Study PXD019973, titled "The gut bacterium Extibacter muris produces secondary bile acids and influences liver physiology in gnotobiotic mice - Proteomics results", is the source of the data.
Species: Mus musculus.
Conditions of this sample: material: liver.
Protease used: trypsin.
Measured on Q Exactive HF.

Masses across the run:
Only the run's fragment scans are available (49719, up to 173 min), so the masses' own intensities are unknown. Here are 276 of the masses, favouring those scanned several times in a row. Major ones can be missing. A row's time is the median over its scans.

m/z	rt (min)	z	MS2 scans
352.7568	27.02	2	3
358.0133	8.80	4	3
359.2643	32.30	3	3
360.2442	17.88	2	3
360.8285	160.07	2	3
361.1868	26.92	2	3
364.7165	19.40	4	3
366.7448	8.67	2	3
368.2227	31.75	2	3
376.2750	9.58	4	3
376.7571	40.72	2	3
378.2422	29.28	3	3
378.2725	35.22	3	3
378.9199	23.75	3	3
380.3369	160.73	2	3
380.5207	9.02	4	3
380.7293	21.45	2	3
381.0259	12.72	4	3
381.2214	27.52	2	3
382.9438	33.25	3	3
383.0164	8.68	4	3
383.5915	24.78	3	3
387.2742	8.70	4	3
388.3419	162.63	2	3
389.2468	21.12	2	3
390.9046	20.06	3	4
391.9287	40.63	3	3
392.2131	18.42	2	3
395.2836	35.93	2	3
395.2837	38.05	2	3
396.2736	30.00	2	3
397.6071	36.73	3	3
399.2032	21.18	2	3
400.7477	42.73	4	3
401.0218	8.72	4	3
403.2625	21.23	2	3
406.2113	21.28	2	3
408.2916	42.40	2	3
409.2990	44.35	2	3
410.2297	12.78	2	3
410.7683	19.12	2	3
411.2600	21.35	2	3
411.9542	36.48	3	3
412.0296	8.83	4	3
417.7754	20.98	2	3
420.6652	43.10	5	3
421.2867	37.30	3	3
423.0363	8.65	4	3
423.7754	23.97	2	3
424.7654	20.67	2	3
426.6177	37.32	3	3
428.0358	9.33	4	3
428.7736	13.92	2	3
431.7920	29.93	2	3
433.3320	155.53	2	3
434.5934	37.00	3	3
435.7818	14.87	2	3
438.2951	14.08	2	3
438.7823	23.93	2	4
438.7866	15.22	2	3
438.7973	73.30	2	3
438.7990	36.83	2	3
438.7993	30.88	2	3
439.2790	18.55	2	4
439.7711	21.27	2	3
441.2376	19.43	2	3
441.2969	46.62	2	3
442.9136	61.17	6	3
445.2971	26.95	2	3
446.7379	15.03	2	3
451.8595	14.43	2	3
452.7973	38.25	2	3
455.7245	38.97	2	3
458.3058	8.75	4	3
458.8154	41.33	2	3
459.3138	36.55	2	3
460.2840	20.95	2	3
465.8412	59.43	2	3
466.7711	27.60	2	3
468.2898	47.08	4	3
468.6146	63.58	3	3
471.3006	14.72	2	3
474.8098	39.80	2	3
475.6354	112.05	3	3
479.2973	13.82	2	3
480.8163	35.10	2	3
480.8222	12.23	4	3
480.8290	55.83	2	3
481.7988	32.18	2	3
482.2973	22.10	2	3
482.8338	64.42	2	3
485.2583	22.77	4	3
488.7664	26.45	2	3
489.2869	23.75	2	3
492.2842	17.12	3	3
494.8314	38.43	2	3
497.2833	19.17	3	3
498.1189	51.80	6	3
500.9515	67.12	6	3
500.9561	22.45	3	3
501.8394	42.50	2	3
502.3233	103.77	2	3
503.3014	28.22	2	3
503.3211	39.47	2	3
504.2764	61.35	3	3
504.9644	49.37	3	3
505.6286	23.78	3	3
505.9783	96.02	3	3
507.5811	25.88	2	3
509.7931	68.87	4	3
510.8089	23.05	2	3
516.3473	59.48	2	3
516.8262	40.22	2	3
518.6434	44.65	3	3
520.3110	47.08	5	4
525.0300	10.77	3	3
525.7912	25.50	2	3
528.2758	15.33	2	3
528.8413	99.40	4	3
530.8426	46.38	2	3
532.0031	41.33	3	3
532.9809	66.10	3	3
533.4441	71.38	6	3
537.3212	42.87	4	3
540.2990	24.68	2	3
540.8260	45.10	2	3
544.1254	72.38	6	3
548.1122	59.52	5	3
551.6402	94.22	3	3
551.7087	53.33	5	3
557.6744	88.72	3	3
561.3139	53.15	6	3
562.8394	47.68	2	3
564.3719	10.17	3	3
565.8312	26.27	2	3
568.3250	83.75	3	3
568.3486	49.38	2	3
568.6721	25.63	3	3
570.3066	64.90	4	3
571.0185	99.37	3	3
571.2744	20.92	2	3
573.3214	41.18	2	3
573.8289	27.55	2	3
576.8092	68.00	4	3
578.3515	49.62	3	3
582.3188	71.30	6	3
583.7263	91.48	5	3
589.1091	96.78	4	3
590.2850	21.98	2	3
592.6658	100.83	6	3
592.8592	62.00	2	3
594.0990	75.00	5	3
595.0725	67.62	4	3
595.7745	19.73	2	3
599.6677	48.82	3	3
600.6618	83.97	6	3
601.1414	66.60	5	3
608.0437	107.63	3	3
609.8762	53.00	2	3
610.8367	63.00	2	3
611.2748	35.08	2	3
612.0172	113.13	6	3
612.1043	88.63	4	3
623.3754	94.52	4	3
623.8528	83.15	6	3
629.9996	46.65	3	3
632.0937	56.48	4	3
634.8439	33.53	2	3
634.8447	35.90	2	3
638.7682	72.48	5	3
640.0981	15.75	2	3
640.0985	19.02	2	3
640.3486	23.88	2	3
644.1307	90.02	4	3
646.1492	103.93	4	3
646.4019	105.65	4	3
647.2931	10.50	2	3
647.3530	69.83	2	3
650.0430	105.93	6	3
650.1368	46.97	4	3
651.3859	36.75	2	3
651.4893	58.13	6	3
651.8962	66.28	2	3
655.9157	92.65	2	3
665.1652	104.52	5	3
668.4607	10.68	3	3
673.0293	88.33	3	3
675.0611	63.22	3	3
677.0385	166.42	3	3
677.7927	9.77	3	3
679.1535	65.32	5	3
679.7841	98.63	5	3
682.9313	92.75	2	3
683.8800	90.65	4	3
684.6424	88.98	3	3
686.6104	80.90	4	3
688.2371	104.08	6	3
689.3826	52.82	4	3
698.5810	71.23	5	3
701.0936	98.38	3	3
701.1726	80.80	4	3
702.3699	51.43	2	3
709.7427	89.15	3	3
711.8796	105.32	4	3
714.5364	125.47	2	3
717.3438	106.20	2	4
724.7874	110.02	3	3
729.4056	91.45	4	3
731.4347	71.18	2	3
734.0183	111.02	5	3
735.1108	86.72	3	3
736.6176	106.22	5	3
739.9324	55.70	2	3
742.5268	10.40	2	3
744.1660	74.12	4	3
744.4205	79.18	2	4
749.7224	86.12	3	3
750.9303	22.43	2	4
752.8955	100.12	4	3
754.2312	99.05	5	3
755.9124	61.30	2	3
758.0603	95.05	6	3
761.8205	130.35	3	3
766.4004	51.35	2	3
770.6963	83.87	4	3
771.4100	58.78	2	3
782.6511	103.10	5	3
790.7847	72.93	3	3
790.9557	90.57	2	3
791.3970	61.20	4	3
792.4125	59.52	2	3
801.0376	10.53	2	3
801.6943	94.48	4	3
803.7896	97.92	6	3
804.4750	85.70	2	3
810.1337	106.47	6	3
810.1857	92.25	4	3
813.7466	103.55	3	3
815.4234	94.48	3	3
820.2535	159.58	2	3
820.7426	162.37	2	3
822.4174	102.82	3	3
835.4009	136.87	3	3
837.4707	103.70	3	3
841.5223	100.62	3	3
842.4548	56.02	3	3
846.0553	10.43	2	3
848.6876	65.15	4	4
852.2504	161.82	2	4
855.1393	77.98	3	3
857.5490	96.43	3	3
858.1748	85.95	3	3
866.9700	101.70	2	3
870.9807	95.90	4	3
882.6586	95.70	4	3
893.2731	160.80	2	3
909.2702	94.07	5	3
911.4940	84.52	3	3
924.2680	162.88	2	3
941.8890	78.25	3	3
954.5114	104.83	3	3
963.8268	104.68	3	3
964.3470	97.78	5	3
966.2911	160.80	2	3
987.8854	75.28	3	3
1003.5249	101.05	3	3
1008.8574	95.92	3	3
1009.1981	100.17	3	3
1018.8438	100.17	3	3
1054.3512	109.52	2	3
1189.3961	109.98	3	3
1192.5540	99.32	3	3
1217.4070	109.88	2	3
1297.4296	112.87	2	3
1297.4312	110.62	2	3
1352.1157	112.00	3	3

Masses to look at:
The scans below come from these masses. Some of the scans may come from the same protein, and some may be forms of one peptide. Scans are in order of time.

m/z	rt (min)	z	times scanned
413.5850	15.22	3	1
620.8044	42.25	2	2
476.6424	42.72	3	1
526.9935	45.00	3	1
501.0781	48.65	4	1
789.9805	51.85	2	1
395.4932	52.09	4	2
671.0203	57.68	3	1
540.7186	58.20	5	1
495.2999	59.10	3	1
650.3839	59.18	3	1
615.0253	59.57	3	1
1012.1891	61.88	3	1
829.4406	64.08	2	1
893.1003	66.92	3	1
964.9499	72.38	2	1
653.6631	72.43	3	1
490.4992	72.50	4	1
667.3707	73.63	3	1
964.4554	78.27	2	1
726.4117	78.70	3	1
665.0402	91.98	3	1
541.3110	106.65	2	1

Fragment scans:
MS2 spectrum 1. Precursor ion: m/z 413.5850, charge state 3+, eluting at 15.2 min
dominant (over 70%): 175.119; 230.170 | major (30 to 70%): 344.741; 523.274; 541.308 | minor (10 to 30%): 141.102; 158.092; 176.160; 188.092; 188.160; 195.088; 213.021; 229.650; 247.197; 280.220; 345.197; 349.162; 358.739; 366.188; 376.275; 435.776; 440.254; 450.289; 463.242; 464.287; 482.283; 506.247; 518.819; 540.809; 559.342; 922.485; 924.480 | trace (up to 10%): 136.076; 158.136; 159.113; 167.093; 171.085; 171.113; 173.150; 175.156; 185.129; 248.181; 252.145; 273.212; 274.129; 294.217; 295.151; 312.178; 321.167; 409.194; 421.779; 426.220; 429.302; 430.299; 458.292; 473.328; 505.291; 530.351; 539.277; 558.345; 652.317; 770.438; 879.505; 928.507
Assignments: 175.119 -> y1 +R, 312.178 -> y2 +H, 426.220 -> y4 +GG, 523.274 -> y5 +P, 652.317 -> y6 +E, 294.217 -> b1++ +(+229.16)-K(+229.16), 358.739 -> b2++ +E, 435.776 -> b4++ +PG, 464.287 -> b5++ +G, 158.092 -> y1-NH3, 295.151 -> y2-NH3, 409.194 -> y4-NH3, 506.247 -> y5-NH3, 349.162 -> internal PGGH, 230.170 -> intact tag
First choice: (+229.16)-K(+229.16)EPGGHR
ID confidence: almost certain
From: Fatty acid synthase (Fasn, P19096)

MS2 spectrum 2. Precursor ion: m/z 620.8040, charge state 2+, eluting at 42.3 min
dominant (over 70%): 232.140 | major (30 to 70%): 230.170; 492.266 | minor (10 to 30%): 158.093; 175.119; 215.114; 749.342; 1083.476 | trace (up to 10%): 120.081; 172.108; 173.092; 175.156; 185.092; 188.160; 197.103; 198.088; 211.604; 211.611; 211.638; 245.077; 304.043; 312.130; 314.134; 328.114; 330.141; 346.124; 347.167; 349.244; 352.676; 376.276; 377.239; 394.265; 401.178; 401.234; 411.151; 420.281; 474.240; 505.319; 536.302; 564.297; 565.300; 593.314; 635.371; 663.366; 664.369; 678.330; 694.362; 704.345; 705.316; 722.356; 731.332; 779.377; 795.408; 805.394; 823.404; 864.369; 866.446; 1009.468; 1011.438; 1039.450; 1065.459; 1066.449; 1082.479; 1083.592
Assignments: 175.119 -> y1 +R, 232.140 -> y2 +G, 347.167 -> y3 +D, 749.342 -> y7, 864.369 -> y8 +D, 377.239 -> b1 +(+229.16)-F, 492.266 -> b2 +D, 722.356 -> b4 +ET, 823.404 -> b5 +T, 1009.468 -> b7 +AD, 158.093 -> y1-NH3, 215.114 -> y2-NH3, 330.141 -> y3-NH3, 401.178 -> y4-NH3, 731.332 -> y7-H2O, 704.345 -> b4-H2O, 805.394 -> b5-H2O, 349.244 -> a1, 593.314 -> a3, 694.362 -> a4, 795.408 -> a5, 173.092 -> internal TA, 245.077 -> internal DE, 328.114 -> internal DET-H2O, 346.124 -> internal DET, 120.081 -> imm. F, 230.170 -> intact tag
First choice: (+229.16)-FDETTADGR
ID confidence: almost certain
From: Fatty acid-binding protein 5 (Fabp5, Q05816)

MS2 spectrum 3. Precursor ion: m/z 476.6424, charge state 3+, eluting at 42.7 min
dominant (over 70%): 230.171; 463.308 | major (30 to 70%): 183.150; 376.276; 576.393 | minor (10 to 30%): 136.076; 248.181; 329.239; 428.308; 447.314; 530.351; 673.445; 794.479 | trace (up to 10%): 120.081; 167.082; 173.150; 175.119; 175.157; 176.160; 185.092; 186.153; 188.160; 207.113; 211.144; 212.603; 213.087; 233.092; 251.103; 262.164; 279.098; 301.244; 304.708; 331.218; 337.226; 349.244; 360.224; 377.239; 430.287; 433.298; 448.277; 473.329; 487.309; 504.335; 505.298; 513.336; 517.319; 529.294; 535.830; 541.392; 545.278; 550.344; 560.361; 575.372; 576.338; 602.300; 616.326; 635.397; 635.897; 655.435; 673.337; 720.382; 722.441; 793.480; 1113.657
Assignments: 376.276 -> y1 +K(+229.16), 433.298 -> y2 +G, 530.351 -> y3 +P, 550.344 -> y8++, 329.239 -> b1 +(+229.16)-V, 428.308 -> b2 +V, 541.392 -> b3 +L, 655.435 -> b4 +N, 301.244 -> a1, 230.171 -> intact tag
First choice: (+229.16)-VVLNSRPGK(+229.16)
ID confidence: almost certain
From: Prostaglandin reductase 2 (Ptgr2, Q8VDQ1)

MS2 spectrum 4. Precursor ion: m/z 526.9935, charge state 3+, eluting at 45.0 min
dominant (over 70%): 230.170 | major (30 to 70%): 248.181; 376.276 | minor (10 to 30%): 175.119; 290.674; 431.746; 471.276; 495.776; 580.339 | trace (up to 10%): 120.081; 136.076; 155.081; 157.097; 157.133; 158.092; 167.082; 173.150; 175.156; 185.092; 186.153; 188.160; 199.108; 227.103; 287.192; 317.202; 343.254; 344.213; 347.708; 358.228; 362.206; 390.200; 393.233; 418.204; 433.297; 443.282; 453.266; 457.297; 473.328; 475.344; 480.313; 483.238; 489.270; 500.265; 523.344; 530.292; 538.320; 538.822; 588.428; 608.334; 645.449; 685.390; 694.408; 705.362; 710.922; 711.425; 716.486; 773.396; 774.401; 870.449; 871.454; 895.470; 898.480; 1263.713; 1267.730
Assignments: 376.276 -> y1 +K(+229.16), 475.344 -> y2 +V, 588.428 -> y3 +L, 645.449 -> y4 +G, 716.486 -> y5 +A, 390.200 -> b1 +(+229.16)-C(+57.02), 431.746 -> b3++ +K(+229.16)D, 495.776 -> b5++ +AG, 362.206 -> a1, 230.170 -> intact tag
First choice: (+229.16)-C(+57.02)K(+229.16)DAGLVK(+229.16) with an M+1 precursor
ID confidence: almost certain
From: Aldo-keto reductase family 1 member C13 (Akr1c13, Q8VC28) (or a close relative)

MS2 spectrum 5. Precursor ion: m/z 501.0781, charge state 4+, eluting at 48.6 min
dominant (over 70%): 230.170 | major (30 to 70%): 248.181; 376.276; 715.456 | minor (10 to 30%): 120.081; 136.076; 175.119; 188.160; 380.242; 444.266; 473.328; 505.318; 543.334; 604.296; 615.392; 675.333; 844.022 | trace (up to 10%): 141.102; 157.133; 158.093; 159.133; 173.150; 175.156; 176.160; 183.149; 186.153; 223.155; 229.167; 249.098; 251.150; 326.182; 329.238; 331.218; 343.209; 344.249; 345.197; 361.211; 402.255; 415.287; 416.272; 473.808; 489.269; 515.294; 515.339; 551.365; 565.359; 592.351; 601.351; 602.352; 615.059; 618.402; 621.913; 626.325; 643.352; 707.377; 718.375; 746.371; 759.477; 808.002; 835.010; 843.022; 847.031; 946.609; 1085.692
Assignments: 376.276 -> y1 +K(+229.16), 505.318 -> y2 +E, 618.402 -> y3 +I, 715.456 -> y4 +P, 621.913 -> y7++ +IGK(+229.16), 759.477 -> b3 +(+229.16)-GK(+229.16)D, 380.242 -> b3++, 230.170 -> intact tag
First choice: (+229.16)-GK(+229.16)DIGK(+229.16)PIEK(+229.16)
ID confidence: almost certain
From: Endothelial differentiation-related factor 1 (Edf1, Q9JMG1)

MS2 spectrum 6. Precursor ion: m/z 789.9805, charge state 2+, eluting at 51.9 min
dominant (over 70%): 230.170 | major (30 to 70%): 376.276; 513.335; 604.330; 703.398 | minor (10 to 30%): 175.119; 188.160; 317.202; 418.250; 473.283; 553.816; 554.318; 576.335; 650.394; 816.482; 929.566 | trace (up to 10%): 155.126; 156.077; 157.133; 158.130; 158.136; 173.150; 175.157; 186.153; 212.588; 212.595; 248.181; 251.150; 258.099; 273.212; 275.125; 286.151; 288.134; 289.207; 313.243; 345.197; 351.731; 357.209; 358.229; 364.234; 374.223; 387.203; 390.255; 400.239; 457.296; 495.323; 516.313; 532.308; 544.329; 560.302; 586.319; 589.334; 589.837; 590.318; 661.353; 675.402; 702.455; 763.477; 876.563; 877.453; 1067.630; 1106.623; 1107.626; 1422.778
Assignments: 376.276 -> y1 +K(+229.16), 513.335 -> y2 +H, 650.394 -> y3 +H, 763.477 -> y4 +L, 876.563 -> y5 +I, 317.202 -> b1 +(+229.16)-S, 418.250 -> b2 +T, 604.330 -> b3 +W, 703.398 -> b4 +V, 816.482 -> b5 +I, 929.566 -> b6 +L, 495.323 -> y2-H2O, 400.239 -> b2-H2O, 586.319 -> b3-H2O, 289.207 -> a1, 390.255 -> a2, 576.335 -> a3, 675.402 -> a4, 251.150 -> internal LH, 275.125 -> internal HH, 288.134 -> internal TW, 364.234 -> internal ILH, 387.203 -> internal TWV, 230.170 -> intact tag
First choice: (+229.16)-STWVILHHK(+229.16)
ID confidence: almost certain
From: Cytochrome b5 (Cyb5a, P56395)

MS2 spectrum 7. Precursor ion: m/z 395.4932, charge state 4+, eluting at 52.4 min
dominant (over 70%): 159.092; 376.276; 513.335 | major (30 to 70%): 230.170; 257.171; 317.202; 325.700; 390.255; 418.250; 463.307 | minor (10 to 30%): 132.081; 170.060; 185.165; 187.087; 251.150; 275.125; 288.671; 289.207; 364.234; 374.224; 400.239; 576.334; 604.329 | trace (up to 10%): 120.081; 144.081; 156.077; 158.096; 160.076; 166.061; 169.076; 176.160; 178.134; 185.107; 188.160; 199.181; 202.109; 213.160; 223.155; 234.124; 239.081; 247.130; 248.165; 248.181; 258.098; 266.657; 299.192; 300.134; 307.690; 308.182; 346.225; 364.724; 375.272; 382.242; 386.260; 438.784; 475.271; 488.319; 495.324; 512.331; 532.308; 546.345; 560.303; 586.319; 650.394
The same neutral mass as scan 6, in a different charge state. The peaks in common include scan 6's b1, b2, b3, y1, y2 and y3.
Assignments: 376.276 -> y1 +K(+229.16), 513.335 -> y2 +H, 257.171 -> y2++, 650.394 -> y3 +H, 325.700 -> y3++, 382.242 -> y4++ +L, 438.784 -> y5++ +I, 488.319 -> y6++ +V, 317.202 -> b1 +(+229.16)-S, 418.250 -> b2 +T, 604.329 -> b3 +W, 495.324 -> y2-H2O, 400.239 -> b2-H2O, 586.319 -> b3-H2O, 289.207 -> a1, 390.255 -> a2, 576.334 -> a3, 185.165 -> internal VI-CO, 213.160 -> internal VI, 223.155 -> internal LH-CO, 247.130 -> internal HH-CO, 251.150 -> internal LH, 275.125 -> internal HH, 364.234 -> internal ILH, 159.092 -> imm. W, 230.170 -> intact tag
First choice: (+229.16)-STWVILHHK(+229.16)
ID confidence: almost certain
From: Cytochrome b5 (Cyb5a, P56395)

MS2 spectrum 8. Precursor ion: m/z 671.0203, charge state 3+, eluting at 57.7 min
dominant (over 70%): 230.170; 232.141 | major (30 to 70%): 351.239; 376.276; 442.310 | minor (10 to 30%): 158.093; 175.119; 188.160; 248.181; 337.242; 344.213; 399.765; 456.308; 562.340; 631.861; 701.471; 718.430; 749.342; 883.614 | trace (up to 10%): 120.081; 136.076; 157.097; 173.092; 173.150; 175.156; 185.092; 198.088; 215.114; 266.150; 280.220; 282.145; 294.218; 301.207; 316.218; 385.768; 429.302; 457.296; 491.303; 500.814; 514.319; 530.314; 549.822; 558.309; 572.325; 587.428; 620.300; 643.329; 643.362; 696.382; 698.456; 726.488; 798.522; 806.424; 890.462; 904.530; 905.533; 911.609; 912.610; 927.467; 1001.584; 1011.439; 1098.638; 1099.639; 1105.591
Against scan 2, this peptide measures about 770.45 Da heavier. Shared peaks include scan 2's y1, y2 and y7.
Assignments: 175.119 -> y1 +R, 232.141 -> y2 +G, 620.300 -> y6, 749.342 -> y7 +E, 1011.439 -> y9 +FD, 344.213 -> b1 +(+229.16)-N, 457.296 -> b2 +L, 514.319 -> b3 +G, 643.362 -> b4 +E, 500.814 -> b5++ +K(+229.16), 631.861 -> b7++ +FD, 696.382 -> b8++ +E, 890.462 -> b12++, 158.093 -> y1-NH3, 215.114 -> y2-NH3, 316.218 -> a1, 429.302 -> a2, 120.081 -> imm. F, 230.170 -> intact tag
First choice: (+229.16)-NLGEK(+229.16)FDETTADGR
ID confidence: almost certain
From: Fatty acid-binding protein 5 (Fabp5, Q05816)

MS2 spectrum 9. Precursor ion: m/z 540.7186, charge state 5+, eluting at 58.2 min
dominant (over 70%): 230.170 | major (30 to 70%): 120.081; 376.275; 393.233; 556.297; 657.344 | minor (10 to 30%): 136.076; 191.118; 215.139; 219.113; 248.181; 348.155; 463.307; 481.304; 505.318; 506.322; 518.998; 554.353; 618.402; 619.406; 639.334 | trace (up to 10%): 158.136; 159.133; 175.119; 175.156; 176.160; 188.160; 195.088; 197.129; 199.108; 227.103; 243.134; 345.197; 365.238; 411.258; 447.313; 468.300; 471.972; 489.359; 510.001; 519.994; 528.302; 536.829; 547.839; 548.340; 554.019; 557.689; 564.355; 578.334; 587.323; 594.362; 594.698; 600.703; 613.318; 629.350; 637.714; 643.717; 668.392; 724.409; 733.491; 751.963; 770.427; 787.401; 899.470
Assignments: 376.275 -> y1 +K(+229.16), 463.307 -> y2 +S, 578.334 -> y3 +D, 468.300 -> y4++ +K(+229.16), 536.829 -> y5++ +H, 519.994 -> y7+++ +QK(+229.16), 557.689 -> y8+++ +I, 600.703 -> y9+++ +E, 643.717 -> y10+++ +E, 393.233 -> b1 +(+229.16)-Y, 556.297 -> b2 +Y, 657.344 -> b3 +T, 770.427 -> b4 +L, 899.470 -> b5 +E, 639.334 -> b3-H2O, 365.238 -> a1, 528.302 -> a2, 629.350 -> a3, 136.076 -> imm. Y, 230.170 -> intact tag
First choice: (+229.16)-YYTLEEIQK(+229.16)HK(+229.16)DSK(+229.16) with an M+1 precursor
ID confidence: almost certain
From: Cytochrome b5 (Cyb5a, P56395)

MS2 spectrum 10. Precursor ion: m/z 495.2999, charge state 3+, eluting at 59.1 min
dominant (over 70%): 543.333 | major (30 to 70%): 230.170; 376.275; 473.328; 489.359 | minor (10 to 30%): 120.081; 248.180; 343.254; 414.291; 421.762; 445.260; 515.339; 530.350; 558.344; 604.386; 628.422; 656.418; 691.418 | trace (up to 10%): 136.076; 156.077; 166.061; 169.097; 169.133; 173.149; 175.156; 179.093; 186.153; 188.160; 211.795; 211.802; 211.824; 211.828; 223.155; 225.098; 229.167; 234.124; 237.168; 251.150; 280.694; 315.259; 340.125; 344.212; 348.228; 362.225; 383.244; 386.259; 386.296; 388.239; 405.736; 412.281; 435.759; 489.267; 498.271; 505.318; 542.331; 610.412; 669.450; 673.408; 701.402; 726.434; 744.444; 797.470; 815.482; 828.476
Assignments: 376.275 -> y1 +K(+229.16), 489.359 -> y2 +L, 604.386 -> y3 +D, 691.418 -> y4 +S, 828.476 -> y5 +H, 343.254 -> b1 +(+229.16)-L, 414.291 -> b2 +A, 543.333 -> b3 +E, 656.418 -> b4 +L, 498.271 -> b7++ +HSD, 673.408 -> y4-H2O, 405.736 -> y5-H2O++, 388.239 -> b5-H2O++, 489.267 -> b7-H2O++, 315.259 -> a1, 386.296 -> a2, 515.339 -> a3, 628.422 -> a4, 223.155 -> internal LH-CO, 225.098 -> internal HS, 251.150 -> internal LH, 340.125 -> internal HSD, 230.170 -> intact tag
First choice: (+229.16)-LAELHSDLK(+229.16)
ID confidence: almost certain
From: Alpha-2-macroglobulin receptor-associated protein (Lrpap1, P55302)

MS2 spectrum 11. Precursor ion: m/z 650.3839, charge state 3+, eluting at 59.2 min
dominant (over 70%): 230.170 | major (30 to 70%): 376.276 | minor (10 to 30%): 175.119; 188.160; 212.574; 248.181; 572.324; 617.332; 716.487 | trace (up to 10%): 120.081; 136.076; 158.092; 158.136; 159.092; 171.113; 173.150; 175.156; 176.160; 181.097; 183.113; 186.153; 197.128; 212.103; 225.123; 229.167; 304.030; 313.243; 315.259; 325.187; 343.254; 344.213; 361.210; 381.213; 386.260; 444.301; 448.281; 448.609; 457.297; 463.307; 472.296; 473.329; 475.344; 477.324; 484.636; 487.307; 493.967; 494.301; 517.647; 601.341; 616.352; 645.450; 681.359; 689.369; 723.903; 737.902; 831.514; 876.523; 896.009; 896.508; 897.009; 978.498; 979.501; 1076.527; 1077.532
Assignments: 376.276 -> y1 +K(+229.16), 475.344 -> y2 +V, 645.450 -> y4 +GL, 716.487 -> y5 +A, 831.514 -> y6 +D, 343.254 -> b1 +(+229.16)-L, 472.296 -> b2 +E, 601.341 -> b3 +E, 617.332 -> b6++ +C(+57.02)K(+229.16)D, 681.359 -> b8++ +AG, 737.902 -> b9++ +L, 315.259 -> a1, 444.301 -> a2, 230.170 -> intact tag
First choice: (+229.16)-LEEC(+57.02)K(+229.16)DAGLVK(+229.16)
ID confidence: almost certain
From: Aldo-keto reductase family 1 member C13 (Akr1c13, Q8VC28)

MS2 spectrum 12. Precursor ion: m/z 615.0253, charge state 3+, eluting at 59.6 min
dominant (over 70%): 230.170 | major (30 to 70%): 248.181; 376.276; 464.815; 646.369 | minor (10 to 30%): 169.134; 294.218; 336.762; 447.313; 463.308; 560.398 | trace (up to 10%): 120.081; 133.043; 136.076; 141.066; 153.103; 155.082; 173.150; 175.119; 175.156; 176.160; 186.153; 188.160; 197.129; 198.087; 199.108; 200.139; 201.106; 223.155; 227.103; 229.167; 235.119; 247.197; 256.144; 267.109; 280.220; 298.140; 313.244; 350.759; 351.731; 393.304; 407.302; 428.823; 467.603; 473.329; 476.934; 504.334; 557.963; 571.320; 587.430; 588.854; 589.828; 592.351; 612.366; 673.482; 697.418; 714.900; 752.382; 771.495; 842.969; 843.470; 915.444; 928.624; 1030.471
Assignments: 376.276 -> y1 +K(+229.16), 463.308 -> y2 +S, 592.351 -> y3 +E, 752.382 -> y4 +C(+57.02), 915.444 -> y5 +Y, 1030.471 -> y6 +D, 587.430 -> b1 +(+229.16)-K(+229.16), 294.218 -> b1++, 350.759 -> b2++ +L, 407.302 -> b3++ +L, 928.624 -> b4 +D, 464.815 -> b4++, 223.155 -> y2-H2O++, 133.043 -> imm. C(cam), 136.076 -> imm. Y, 230.170 -> intact tag
First choice: (+229.16)-K(+229.16)LLDYC(+57.02)ESK(+229.16)
ID confidence: almost certain
From: Aldo-keto reductase family 1 member C13 (Akr1c13, Q8VC28)

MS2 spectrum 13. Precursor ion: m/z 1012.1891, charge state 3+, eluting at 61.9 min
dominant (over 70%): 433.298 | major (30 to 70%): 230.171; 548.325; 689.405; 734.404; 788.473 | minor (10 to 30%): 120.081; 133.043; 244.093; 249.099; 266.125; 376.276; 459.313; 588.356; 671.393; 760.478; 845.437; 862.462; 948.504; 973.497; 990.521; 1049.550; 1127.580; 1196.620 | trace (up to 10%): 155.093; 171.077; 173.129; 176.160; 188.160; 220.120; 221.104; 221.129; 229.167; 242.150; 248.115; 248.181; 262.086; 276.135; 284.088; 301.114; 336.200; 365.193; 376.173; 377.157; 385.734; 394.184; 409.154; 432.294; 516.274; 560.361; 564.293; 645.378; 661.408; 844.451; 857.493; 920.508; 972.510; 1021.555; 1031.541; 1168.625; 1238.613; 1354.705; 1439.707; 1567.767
Assignments: 376.276 -> y1 +K(+229.16), 433.298 -> y2 +G, 548.325 -> y3 +D, 734.404 -> y4 +W, 862.462 -> y5 +Q, 990.521 -> y6 +Q, 1127.580 -> y7 +H, 564.293 -> y7++, 1354.705 -> y9 +VQ, 459.313 -> b2 +K(+229.16)T, 588.356 -> b3 +E, 689.405 -> b4 +T, 788.473 -> b5 +V, 948.504 -> b6 +C(+57.02), 1049.550 -> b7 +T, 1196.620 -> b8 +F, 1439.707 -> b10 +QD, 1567.767 -> b12 +GA, 844.451 -> y5-H2O, 845.437 -> y5-NH3, 972.510 -> y6-H2O, 973.497 -> y6-NH3, 1238.613 -> y8-NH3, 671.393 -> b4-H2O, 336.200 -> b4-H2O++, 385.734 -> b5-H2O++, 1031.541 -> b7-H2O, 516.274 -> b7-H2O++, 560.361 -> a3, 661.408 -> a4, 760.478 -> a5, 920.508 -> a6, 1021.555 -> a7, 1168.625 -> a8, 242.150 -> internal GAL, 244.093 -> internal QD, 262.086 -> internal C(+57.02)T, 266.125 -> internal QH, 276.135 -> internal FQ, 301.114 -> internal QDG, 365.193 -> internal VQH, 394.184 -> internal QHQ, 409.154 -> internal C(+57.02)TF, 120.081 -> imm. F, 133.043 -> imm. C(cam), 230.171 -> intact tag
First choice: K(+229.16)TETVC(+57.02)TFQDGALVQHQQWDGK(+229.16)
ID confidence: almost certain
From: Fatty acid-binding protein 5 (Fabp5, Q05816)

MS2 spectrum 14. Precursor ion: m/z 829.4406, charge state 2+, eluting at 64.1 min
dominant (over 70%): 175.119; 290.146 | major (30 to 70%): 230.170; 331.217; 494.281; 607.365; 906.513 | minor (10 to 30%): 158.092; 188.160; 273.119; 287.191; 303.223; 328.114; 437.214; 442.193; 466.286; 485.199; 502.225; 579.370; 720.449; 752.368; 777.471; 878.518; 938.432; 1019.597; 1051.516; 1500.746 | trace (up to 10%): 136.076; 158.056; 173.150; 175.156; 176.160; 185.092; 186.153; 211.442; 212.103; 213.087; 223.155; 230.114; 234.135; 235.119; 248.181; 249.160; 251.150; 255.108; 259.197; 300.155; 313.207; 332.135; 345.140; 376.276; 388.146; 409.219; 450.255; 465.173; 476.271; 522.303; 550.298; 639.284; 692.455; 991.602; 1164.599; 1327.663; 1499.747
Assignments: 175.119 -> y1 +R, 290.146 -> y2 +D, 502.225 -> y4 +PD, 639.284 -> y5 +H, 752.368 -> y6 +L, 938.432 -> y8 +GE, 1051.516 -> y9 +I, 1164.599 -> y10 +I, 1327.663 -> y11 +Y, 331.217 -> b1 +(+229.16)-T, 494.281 -> b2 +Y, 607.365 -> b3 +I, 720.449 -> b4 +I, 777.471 -> b5 +G, 906.513 -> b6 +E, 1019.597 -> b7 +L, 158.092 -> y1-NH3, 273.119 -> y2-NH3, 388.146 -> y3-NH3, 485.199 -> y4-NH3, 476.271 -> b2-H2O, 303.223 -> a1, 466.286 -> a2, 579.370 -> a3, 692.455 -> a4, 878.518 -> a6, 991.602 -> a7, 185.092 -> internal PD-CO, 213.087 -> internal PD, 223.155 -> internal LH-CO, 235.119 -> internal HP, 251.150 -> internal LH, 300.155 -> internal IGE, 328.114 -> internal PDD, 437.214 -> internal GELH, 465.173 -> internal HPDD, 136.076 -> imm. Y, 230.170 -> intact tag
First choice: (+229.16)-TYIIGELHPDDR
ID confidence: almost certain
From: Cytochrome b5 (Cyb5a, P56395)

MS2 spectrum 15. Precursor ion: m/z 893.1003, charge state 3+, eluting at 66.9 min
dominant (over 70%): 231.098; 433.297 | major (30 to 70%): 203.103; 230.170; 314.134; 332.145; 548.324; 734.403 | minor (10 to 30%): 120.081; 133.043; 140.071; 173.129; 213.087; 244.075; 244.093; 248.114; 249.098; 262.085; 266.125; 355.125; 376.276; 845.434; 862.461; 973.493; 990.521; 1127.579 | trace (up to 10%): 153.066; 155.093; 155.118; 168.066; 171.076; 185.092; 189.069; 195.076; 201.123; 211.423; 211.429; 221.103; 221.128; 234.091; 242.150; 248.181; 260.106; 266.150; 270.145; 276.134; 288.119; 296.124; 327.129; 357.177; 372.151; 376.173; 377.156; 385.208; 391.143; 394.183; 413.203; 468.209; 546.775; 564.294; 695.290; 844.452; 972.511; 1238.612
Relative to scan 13, this peptide measures about 357.27 Da lighter. Recurring here: that scan's y1, y2, y3, y4, y5, y6, y7 and y7++. Moved by the same mass: that scan's b4 to 332.145 (b3 here).
Assignments: 376.276 -> y1 +K(+229.16), 433.297 -> y2 +G, 548.324 -> y3 +D, 734.403 -> y4 +W, 862.461 -> y5 +Q, 990.521 -> y6 +Q, 1127.579 -> y7 +H, 564.294 -> y7++, 231.098 -> b2 +TE, 332.145 -> b3 +T, 266.150 -> y3-NH3++, 844.452 -> y5-H2O, 845.434 -> y5-NH3, 972.511 -> y6-H2O, 973.493 -> y6-NH3, 1238.612 -> y8-NH3, 213.087 -> b2-H2O, 314.134 -> b3-H2O, 413.203 -> b4-H2O, 203.103 -> a2, 173.129 -> internal TV-CO, 201.123 -> internal TV, 234.091 -> internal C(+57.02)T-CO, 242.150 -> internal GAL, 244.075 -> internal C(+57.02)T-H2O, 244.093 -> internal QD, 260.106 -> internal VC(+57.02), 262.085 -> internal C(+57.02)T, 266.125 -> internal QH, 276.134 -> internal FQ, 357.177 -> internal DGAL, 372.151 -> internal QDGA, 394.183 -> internal QHQ, 120.081 -> imm. F, 133.043 -> imm. C(cam), 230.170 -> intact tag
First choice: TETVC(+57.02)TFQDGALVQHQQWDGK(+229.16)
ID confidence: highly likely
From: Fatty acid-binding protein 5 (Fabp5, Q05816)

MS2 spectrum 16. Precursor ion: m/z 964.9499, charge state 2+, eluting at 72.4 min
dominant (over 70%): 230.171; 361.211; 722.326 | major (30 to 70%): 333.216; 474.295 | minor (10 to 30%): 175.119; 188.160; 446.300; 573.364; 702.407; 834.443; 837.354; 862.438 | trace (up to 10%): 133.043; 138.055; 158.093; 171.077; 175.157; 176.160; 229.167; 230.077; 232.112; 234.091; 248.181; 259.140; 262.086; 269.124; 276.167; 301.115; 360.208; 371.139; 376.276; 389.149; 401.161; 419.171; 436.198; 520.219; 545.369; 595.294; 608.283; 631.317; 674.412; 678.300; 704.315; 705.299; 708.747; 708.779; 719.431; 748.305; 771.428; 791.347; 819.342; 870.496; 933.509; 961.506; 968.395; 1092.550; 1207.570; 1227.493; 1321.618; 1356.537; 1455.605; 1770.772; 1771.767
Assignments: 175.119 -> y1 +R, 276.167 -> y2 +T, 436.198 -> y3 +C(+57.02), 608.283 -> y5 +AT, 722.326 -> y6 +N, 837.354 -> y7 +N(+0.98), 968.395 -> y8 +M, 1227.493 -> y10 +C(+57.02)V, 1356.537 -> y11 +E, 1455.605 -> y12 +V, 361.211 -> b1 +(+229.16)-M, 474.295 -> b2 +I, 573.364 -> b3 +V, 702.407 -> b4 +E, 862.438 -> b5 +C(+57.02), 961.506 -> b6 +V, 1092.550 -> b7 +M, 1207.570 -> b8 +N(+0.98), 1321.618 -> b9 +N, 158.093 -> y1-NH3, 259.140 -> y2-NH3, 520.219 -> y4-NH3, 704.315 -> y6-H2O, 705.299 -> y6-NH3, 819.342 -> y7-H2O, 333.216 -> a1, 446.300 -> a2, 545.369 -> a3, 674.412 -> a4, 834.443 -> a5, 933.509 -> a6, 230.077 -> internal N(+0.98)N, 234.091 -> internal TC(+57.02)-CO, 262.086 -> internal TC(+57.02), 301.115 -> internal N(+0.98)NA, 371.139 -> internal VEC(+57.02)-H2O, 389.149 -> internal VEC(+57.02), 133.043 -> imm. C(cam), 230.171 -> intact tag
First choice: (+229.16)-MIVEC(+57.02)VMN(+0.98)NATC(+57.02)TR
ID confidence: almost certain
From: Fatty acid-binding protein 5 (Fabp5, Q05816)

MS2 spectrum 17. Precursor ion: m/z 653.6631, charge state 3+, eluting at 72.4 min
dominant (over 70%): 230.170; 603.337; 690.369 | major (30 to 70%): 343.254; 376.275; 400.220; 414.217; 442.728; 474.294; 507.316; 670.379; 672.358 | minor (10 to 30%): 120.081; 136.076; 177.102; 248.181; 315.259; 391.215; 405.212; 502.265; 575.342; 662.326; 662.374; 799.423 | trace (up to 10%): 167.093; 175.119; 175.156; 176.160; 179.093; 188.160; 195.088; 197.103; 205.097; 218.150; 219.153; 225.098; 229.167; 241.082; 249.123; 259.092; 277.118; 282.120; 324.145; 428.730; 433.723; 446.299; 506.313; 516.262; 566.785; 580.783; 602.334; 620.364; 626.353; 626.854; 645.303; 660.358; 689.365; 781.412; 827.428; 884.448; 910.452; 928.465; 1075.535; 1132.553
Assignments: 376.275 -> y1 +K(+229.16), 507.316 -> y2 +M, 670.379 -> y3 +Y, 799.423 -> y4 +E, 928.465 -> y5 +E, 1075.535 -> y6 +F, 1132.553 -> y7 +G, 566.785 -> y7++, 343.254 -> b1 +(+229.16)-L, 474.294 -> b2 +M, 603.337 -> b3 +E, 690.369 -> b4 +S, 827.428 -> b5 +H, 414.217 -> b5++, 884.448 -> b6 +G, 442.728 -> b6++, 516.262 -> b7++ +F, 580.783 -> b8++ +E, 645.303 -> b9++ +E, 781.412 -> y4-H2O, 910.452 -> y5-H2O, 672.358 -> b4-H2O, 405.212 -> b5-H2O++, 433.723 -> b6-H2O++, 315.259 -> a1, 446.299 -> a2, 575.342 -> a3, 662.374 -> a4, 167.093 -> internal HG-CO, 177.102 -> internal GF-CO, 195.088 -> internal HG, 197.103 -> internal SH-CO, 205.097 -> internal GF, 225.098 -> internal SH, 241.082 -> internal EE-H2O, 249.123 -> internal FE-CO, 259.092 -> internal EE, 277.118 -> internal FE, 282.120 -> internal SHG, 120.081 -> imm. F, 136.076 -> imm. Y, 230.170 -> intact tag
First choice: (+229.16)-LMESHGFEEYMK(+229.16)
ID confidence: almost certain
From: Fatty acid-binding protein 5 (Fabp5, Q05816)

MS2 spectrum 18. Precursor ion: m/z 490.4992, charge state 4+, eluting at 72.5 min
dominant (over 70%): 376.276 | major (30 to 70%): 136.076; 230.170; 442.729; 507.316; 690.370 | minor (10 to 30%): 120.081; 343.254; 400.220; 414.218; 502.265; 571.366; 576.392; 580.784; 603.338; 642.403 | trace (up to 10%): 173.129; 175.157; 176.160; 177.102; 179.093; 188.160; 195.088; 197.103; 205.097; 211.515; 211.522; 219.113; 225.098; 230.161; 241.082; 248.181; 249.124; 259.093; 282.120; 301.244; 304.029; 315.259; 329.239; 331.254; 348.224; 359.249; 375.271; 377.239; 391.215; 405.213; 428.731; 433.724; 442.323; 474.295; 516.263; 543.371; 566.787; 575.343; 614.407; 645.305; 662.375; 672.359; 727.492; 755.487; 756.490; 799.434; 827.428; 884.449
Same neutral mass as scan 17, at another charge and at about the same time. The peaks in common include scan 17's b6, b6++, b7++, b8++, b9++, y1, y2 and y7++.
Assignments: 376.276 -> y1 +K(+229.16), 507.316 -> y2 +M, 566.787 -> y7++, 343.254 -> b1 +(+229.16)-L, 474.295 -> b2 +M, 603.338 -> b3 +E, 690.370 -> b4 +S, 827.428 -> b5 +H, 414.218 -> b5++, 884.449 -> b6 +G, 442.729 -> b6++, 516.263 -> b7++ +F, 580.784 -> b8++ +E, 645.305 -> b9++ +E, 359.249 -> y1-NH3, 672.359 -> b4-H2O, 405.213 -> b5-H2O++, 433.724 -> b6-H2O++, 315.259 -> a1, 575.343 -> a3, 662.375 -> a4, 799.434 -> a5, 177.102 -> internal GF-CO, 195.088 -> internal HG, 197.103 -> internal SH-CO, 205.097 -> internal GF, 225.098 -> internal SH, 241.082 -> internal EE-H2O, 259.093 -> internal EE, 282.120 -> internal SHG, 120.081 -> imm. F, 136.076 -> imm. Y, 230.170 -> intact tag
First choice: (+229.16)-LMESHGFEEYMK(+229.16)
ID confidence: almost certain
From: Fatty acid-binding protein 5 (Fabp5, Q05816)

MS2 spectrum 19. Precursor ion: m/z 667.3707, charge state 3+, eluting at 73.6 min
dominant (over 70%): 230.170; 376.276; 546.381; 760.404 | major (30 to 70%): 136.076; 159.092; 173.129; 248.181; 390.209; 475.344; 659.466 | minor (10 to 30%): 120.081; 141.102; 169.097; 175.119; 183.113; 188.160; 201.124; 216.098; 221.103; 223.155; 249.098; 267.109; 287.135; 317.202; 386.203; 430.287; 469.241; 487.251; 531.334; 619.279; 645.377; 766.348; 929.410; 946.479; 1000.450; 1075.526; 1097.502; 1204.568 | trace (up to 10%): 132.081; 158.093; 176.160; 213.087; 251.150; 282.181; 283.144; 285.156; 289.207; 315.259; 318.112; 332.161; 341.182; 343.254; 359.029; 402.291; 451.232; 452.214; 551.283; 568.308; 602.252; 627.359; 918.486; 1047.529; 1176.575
Assignments: 376.276 -> y1 +K(+229.16), 475.344 -> y2 +V, 546.381 -> y3 +A, 659.466 -> y4 +L, 317.202 -> b1 +(+229.16)-S, 430.287 -> b2 +L, 531.334 -> b3 +T, 645.377 -> b4 +N, 760.404 -> b5 +D, 946.479 -> b6 +W, 1075.526 -> b7 +E, 1204.568 -> b8 +E, 289.207 -> a1, 402.291 -> a2, 918.486 -> a6, 1047.529 -> a7, 1176.575 -> a8, 451.232 -> internal EHLA, 159.092 -> imm. W, 230.170 -> intact tag
First choice: (+229.16)-SLTNDWEEHLAVK(+229.16)
ID confidence: highly likely
From: Heat shock protein HSP 90-alpha (Hsp90aa1, P07901)

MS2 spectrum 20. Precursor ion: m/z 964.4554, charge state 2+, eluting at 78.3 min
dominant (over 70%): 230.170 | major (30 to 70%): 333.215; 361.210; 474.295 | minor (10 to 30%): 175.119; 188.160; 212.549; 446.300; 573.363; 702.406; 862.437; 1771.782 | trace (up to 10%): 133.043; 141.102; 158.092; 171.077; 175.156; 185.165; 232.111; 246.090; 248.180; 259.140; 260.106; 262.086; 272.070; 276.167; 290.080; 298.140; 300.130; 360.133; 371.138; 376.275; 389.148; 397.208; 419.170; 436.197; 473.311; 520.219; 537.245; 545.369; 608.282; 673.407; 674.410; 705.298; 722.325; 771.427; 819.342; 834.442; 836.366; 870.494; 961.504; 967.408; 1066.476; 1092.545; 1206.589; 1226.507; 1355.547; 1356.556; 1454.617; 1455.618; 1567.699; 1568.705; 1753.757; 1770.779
Against scan 16, this peptide measures about 0.99 Da lighter. The peaks in common include that scan's b5, b6, b7, y1, y2, y3, y5 and y6. Shifted by that mass: scan 16's b8 to 1206.589, y7 to 836.366, y8 to 967.408, y10 to 1226.507, y11 to 1355.547.
Assignments: 175.119 -> y1 +R, 276.167 -> y2 +T, 436.197 -> y3 +C(+57.02), 537.245 -> y4 +T, 608.282 -> y5 +A, 722.325 -> y6 +N, 836.366 -> y7 +N, 967.408 -> y8 +M, 1066.476 -> y9 +V, 1226.507 -> y10 +C(+57.02), 1355.547 -> y11 +E, 1454.617 -> y12 +V, 1567.699 -> y13 +I, 361.210 -> b1 +(+229.16)-M, 474.295 -> b2 +I, 573.363 -> b3 +V, 702.406 -> b4 +E, 862.437 -> b5 +C(+57.02), 961.504 -> b6 +V, 1092.545 -> b7 +M, 1206.589 -> b8 +N, 158.092 -> y1-NH3, 259.140 -> y2-NH3, 419.170 -> y3-NH3, 520.219 -> y4-NH3, 705.298 -> y6-NH3, 819.342 -> y7-NH3, 333.215 -> a1, 446.300 -> a2, 545.369 -> a3, 674.410 -> a4, 834.442 -> a5, 232.111 -> internal C(+57.02)V-CO, 246.090 -> internal MN, 260.106 -> internal C(+57.02)V, 262.086 -> internal TC(+57.02), 272.070 -> internal EC(+57.02)-H2O, 290.080 -> internal EC(+57.02), 300.130 -> internal NNA, 360.133 -> internal MNN, 371.138 -> internal VEC(+57.02)-H2O, 389.148 -> internal VEC(+57.02), 133.043 -> imm. C(cam), 230.170 -> intact tag, 1356.556 -> y11 M+1, 1455.618 -> y12 M+1, 1568.705 -> y13 M+1
First choice: (+229.16)-MIVEC(+57.02)VMNNATC(+57.02)TR
ID confidence: almost certain
From: Fatty acid-binding protein 5 (Fabp5, Q05816)

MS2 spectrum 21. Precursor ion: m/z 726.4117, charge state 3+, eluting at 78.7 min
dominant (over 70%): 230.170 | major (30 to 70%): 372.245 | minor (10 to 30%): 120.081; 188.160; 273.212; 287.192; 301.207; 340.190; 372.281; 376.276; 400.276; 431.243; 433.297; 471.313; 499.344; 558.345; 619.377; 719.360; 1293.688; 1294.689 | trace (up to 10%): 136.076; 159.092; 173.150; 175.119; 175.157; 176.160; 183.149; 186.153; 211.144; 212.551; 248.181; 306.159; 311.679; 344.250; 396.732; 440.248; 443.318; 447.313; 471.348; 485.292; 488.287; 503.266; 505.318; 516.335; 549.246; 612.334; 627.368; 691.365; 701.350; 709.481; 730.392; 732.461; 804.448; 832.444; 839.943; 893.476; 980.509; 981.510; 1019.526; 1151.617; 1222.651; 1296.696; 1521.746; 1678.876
Assignments: 175.119 -> y1 +R, 306.159 -> y2 +M, 549.246 -> y4 +NE, 1678.876 -> y12, 839.943 -> y12++, 287.192 -> b1 +(+229.16)-G, 400.276 -> b2 +I, 499.344 -> b3 +V, 709.481 -> b5 +PL, 372.281 -> a2, 471.348 -> a3, 120.081 -> imm. F, 230.170 -> intact tag
First choice: (+229.16)-GIVPLAQSFK(+229.16)ENEMR
ID confidence: almost certain
From: Aldo-keto reductase family 1 member C13 (Akr1c13, Q8VC28)

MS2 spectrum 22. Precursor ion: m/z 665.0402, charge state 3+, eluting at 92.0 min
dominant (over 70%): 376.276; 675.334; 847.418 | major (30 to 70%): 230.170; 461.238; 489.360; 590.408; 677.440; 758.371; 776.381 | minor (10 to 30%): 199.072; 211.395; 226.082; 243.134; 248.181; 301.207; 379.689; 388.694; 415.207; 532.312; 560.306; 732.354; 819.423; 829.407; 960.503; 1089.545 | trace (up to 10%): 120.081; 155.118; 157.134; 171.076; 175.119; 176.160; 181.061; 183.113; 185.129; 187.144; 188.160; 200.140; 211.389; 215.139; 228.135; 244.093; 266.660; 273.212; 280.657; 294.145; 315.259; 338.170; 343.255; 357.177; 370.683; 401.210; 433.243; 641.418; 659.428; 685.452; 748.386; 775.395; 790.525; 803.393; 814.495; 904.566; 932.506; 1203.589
Assignments: 376.276 -> y1 +K(+229.16), 489.360 -> y2 +L, 590.408 -> y3 +T, 677.440 -> y4 +S, 790.525 -> y5 +L, 904.566 -> y6 +N, 301.207 -> b1 +(+229.16)-A, 461.238 -> b2 +C(+57.02), 560.306 -> b3 +V, 675.334 -> b4 +D, 776.381 -> b5 +T, 847.418 -> b6 +A, 960.503 -> b7 +L, 1089.545 -> b8 +E, 1203.589 -> b9 +N, 659.428 -> y4-H2O, 758.371 -> b5-H2O, 829.407 -> b6-H2O, 273.212 -> a1, 433.243 -> a2, 532.312 -> a3, 748.386 -> a5, 819.423 -> a6, 932.506 -> a7, 157.134 -> internal AL-CO, 185.129 -> internal AL, 187.144 -> internal TL-CO, 200.140 -> internal NL-CO, 215.139 -> internal TL, 226.082 -> internal EN-H2O, 228.135 -> internal NL, 243.134 -> internal LE, 244.093 -> internal EN, 357.177 -> internal LEN, 230.170 -> intact tag
First choice: (+229.16)-AC(+57.02)VDTALENLSTLK(+229.16)
ID confidence: almost certain
From: Fatty acid synthase (Fasn, P19096)

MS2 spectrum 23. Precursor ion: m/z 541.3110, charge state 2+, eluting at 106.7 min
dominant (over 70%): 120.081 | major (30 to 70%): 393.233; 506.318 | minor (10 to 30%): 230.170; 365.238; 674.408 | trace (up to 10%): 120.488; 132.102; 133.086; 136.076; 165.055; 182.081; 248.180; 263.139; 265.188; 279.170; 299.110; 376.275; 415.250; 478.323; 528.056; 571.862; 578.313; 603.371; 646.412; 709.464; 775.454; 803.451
Assignments: 132.102 -> y1 +L, 279.170 -> y2 +F, 393.233 -> b1 +(+229.16)-Y, 506.318 -> b2 +L, 603.371 -> b3 +P, 674.408 -> b4 +A, 803.451 -> b5 +E, 365.238 -> a1, 478.323 -> a2, 646.412 -> a4, 775.454 -> a5, 120.081 -> imm. F, 136.076 -> imm. Y, 230.170 -> intact tag
First choice: (+229.16)-YLPAEFL
ID confidence: almost certain
From: Aldo-keto reductase family 1 member C13 (Akr1c13, Q8VC28)

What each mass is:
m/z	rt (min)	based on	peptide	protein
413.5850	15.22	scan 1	(+229.16)-K(+229.16)EPGGHR	Fasn
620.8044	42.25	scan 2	(+229.16)-FDETTADGR	Fabp5
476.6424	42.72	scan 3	(+229.16)-VVLNSRPGK(+229.16)	Ptgr2
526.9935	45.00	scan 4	(+229.16)-C(+57.02)K(+229.16)DAGLVK(+229.16) with an M+1 precursor	Akr1c13 (or a close relative)
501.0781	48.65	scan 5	(+229.16)-GK(+229.16)DIGK(+229.16)PIEK(+229.16)	Edf1
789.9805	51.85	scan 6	(+229.16)-STWVILHHK(+229.16)	Cyb5a
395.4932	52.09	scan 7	(+229.16)-STWVILHHK(+229.16)	Cyb5a
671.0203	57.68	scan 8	(+229.16)-NLGEK(+229.16)FDETTADGR	Fabp5
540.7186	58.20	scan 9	(+229.16)-YYTLEEIQK(+229.16)HK(+229.16)DSK(+229.16) with an M+1 precursor	Cyb5a
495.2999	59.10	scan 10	(+229.16)-LAELHSDLK(+229.16)	Lrpap1
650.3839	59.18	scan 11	(+229.16)-LEEC(+57.02)K(+229.16)DAGLVK(+229.16)	Akr1c13
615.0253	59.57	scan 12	(+229.16)-K(+229.16)LLDYC(+57.02)ESK(+229.16)	Akr1c13
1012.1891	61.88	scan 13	K(+229.16)TETVC(+57.02)TFQDGALVQHQQWDGK(+229.16)	Fabp5
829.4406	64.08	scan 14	(+229.16)-TYIIGELHPDDR	Cyb5a
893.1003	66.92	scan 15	TETVC(+57.02)TFQDGALVQHQQWDGK(+229.16)	Fabp5
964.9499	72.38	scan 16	(+229.16)-MIVEC(+57.02)VMN(+0.98)NATC(+57.02)TR	Fabp5
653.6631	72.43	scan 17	(+229.16)-LMESHGFEEYMK(+229.16)	Fabp5
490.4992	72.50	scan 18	(+229.16)-LMESHGFEEYMK(+229.16)	Fabp5
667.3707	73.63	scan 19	(+229.16)-SLTNDWEEHLAVK(+229.16)	Hsp90aa1
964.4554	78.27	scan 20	(+229.16)-MIVEC(+57.02)VMNNATC(+57.02)TR	Fabp5
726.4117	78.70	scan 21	(+229.16)-GIVPLAQSFK(+229.16)ENEMR	Akr1c13
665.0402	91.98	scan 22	(+229.16)-AC(+57.02)VDTALENLSTLK(+229.16)	Fasn
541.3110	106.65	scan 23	(+229.16)-YLPAEFL	Akr1c13

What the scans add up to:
- Scans 1 and 22: 2 peptides of Fatty acid synthase (Fasn, P19096). These scans cover residues 1221-1234 and 1455-1461 of its 2504 residues.
- Scans 2, 8, 13, 15, 16, 17, 18 and 20: 6 peptides of Fatty acid-binding protein 5 (Fabp5, Q05816). These scans cover residues 13-24, 68-103 and 116-129 of its 135 residues.
- Scans 4, 11, 12, 21 and 23: 5 peptides of Aldo-keto reductase family 1 member C13 (Akr1c13, Q8VC28). These scans cover residues 151-161, 201-209, 264-278 and 305-311 of its 323 residues. 1 of the peptides could also come from a close relative.
- Scans 6, 7, 9 and 14: 3 peptides of Cytochrome b5 (Cyb5a, P56395). These scans cover residues 11-33 and 78-89 of its 134 residues.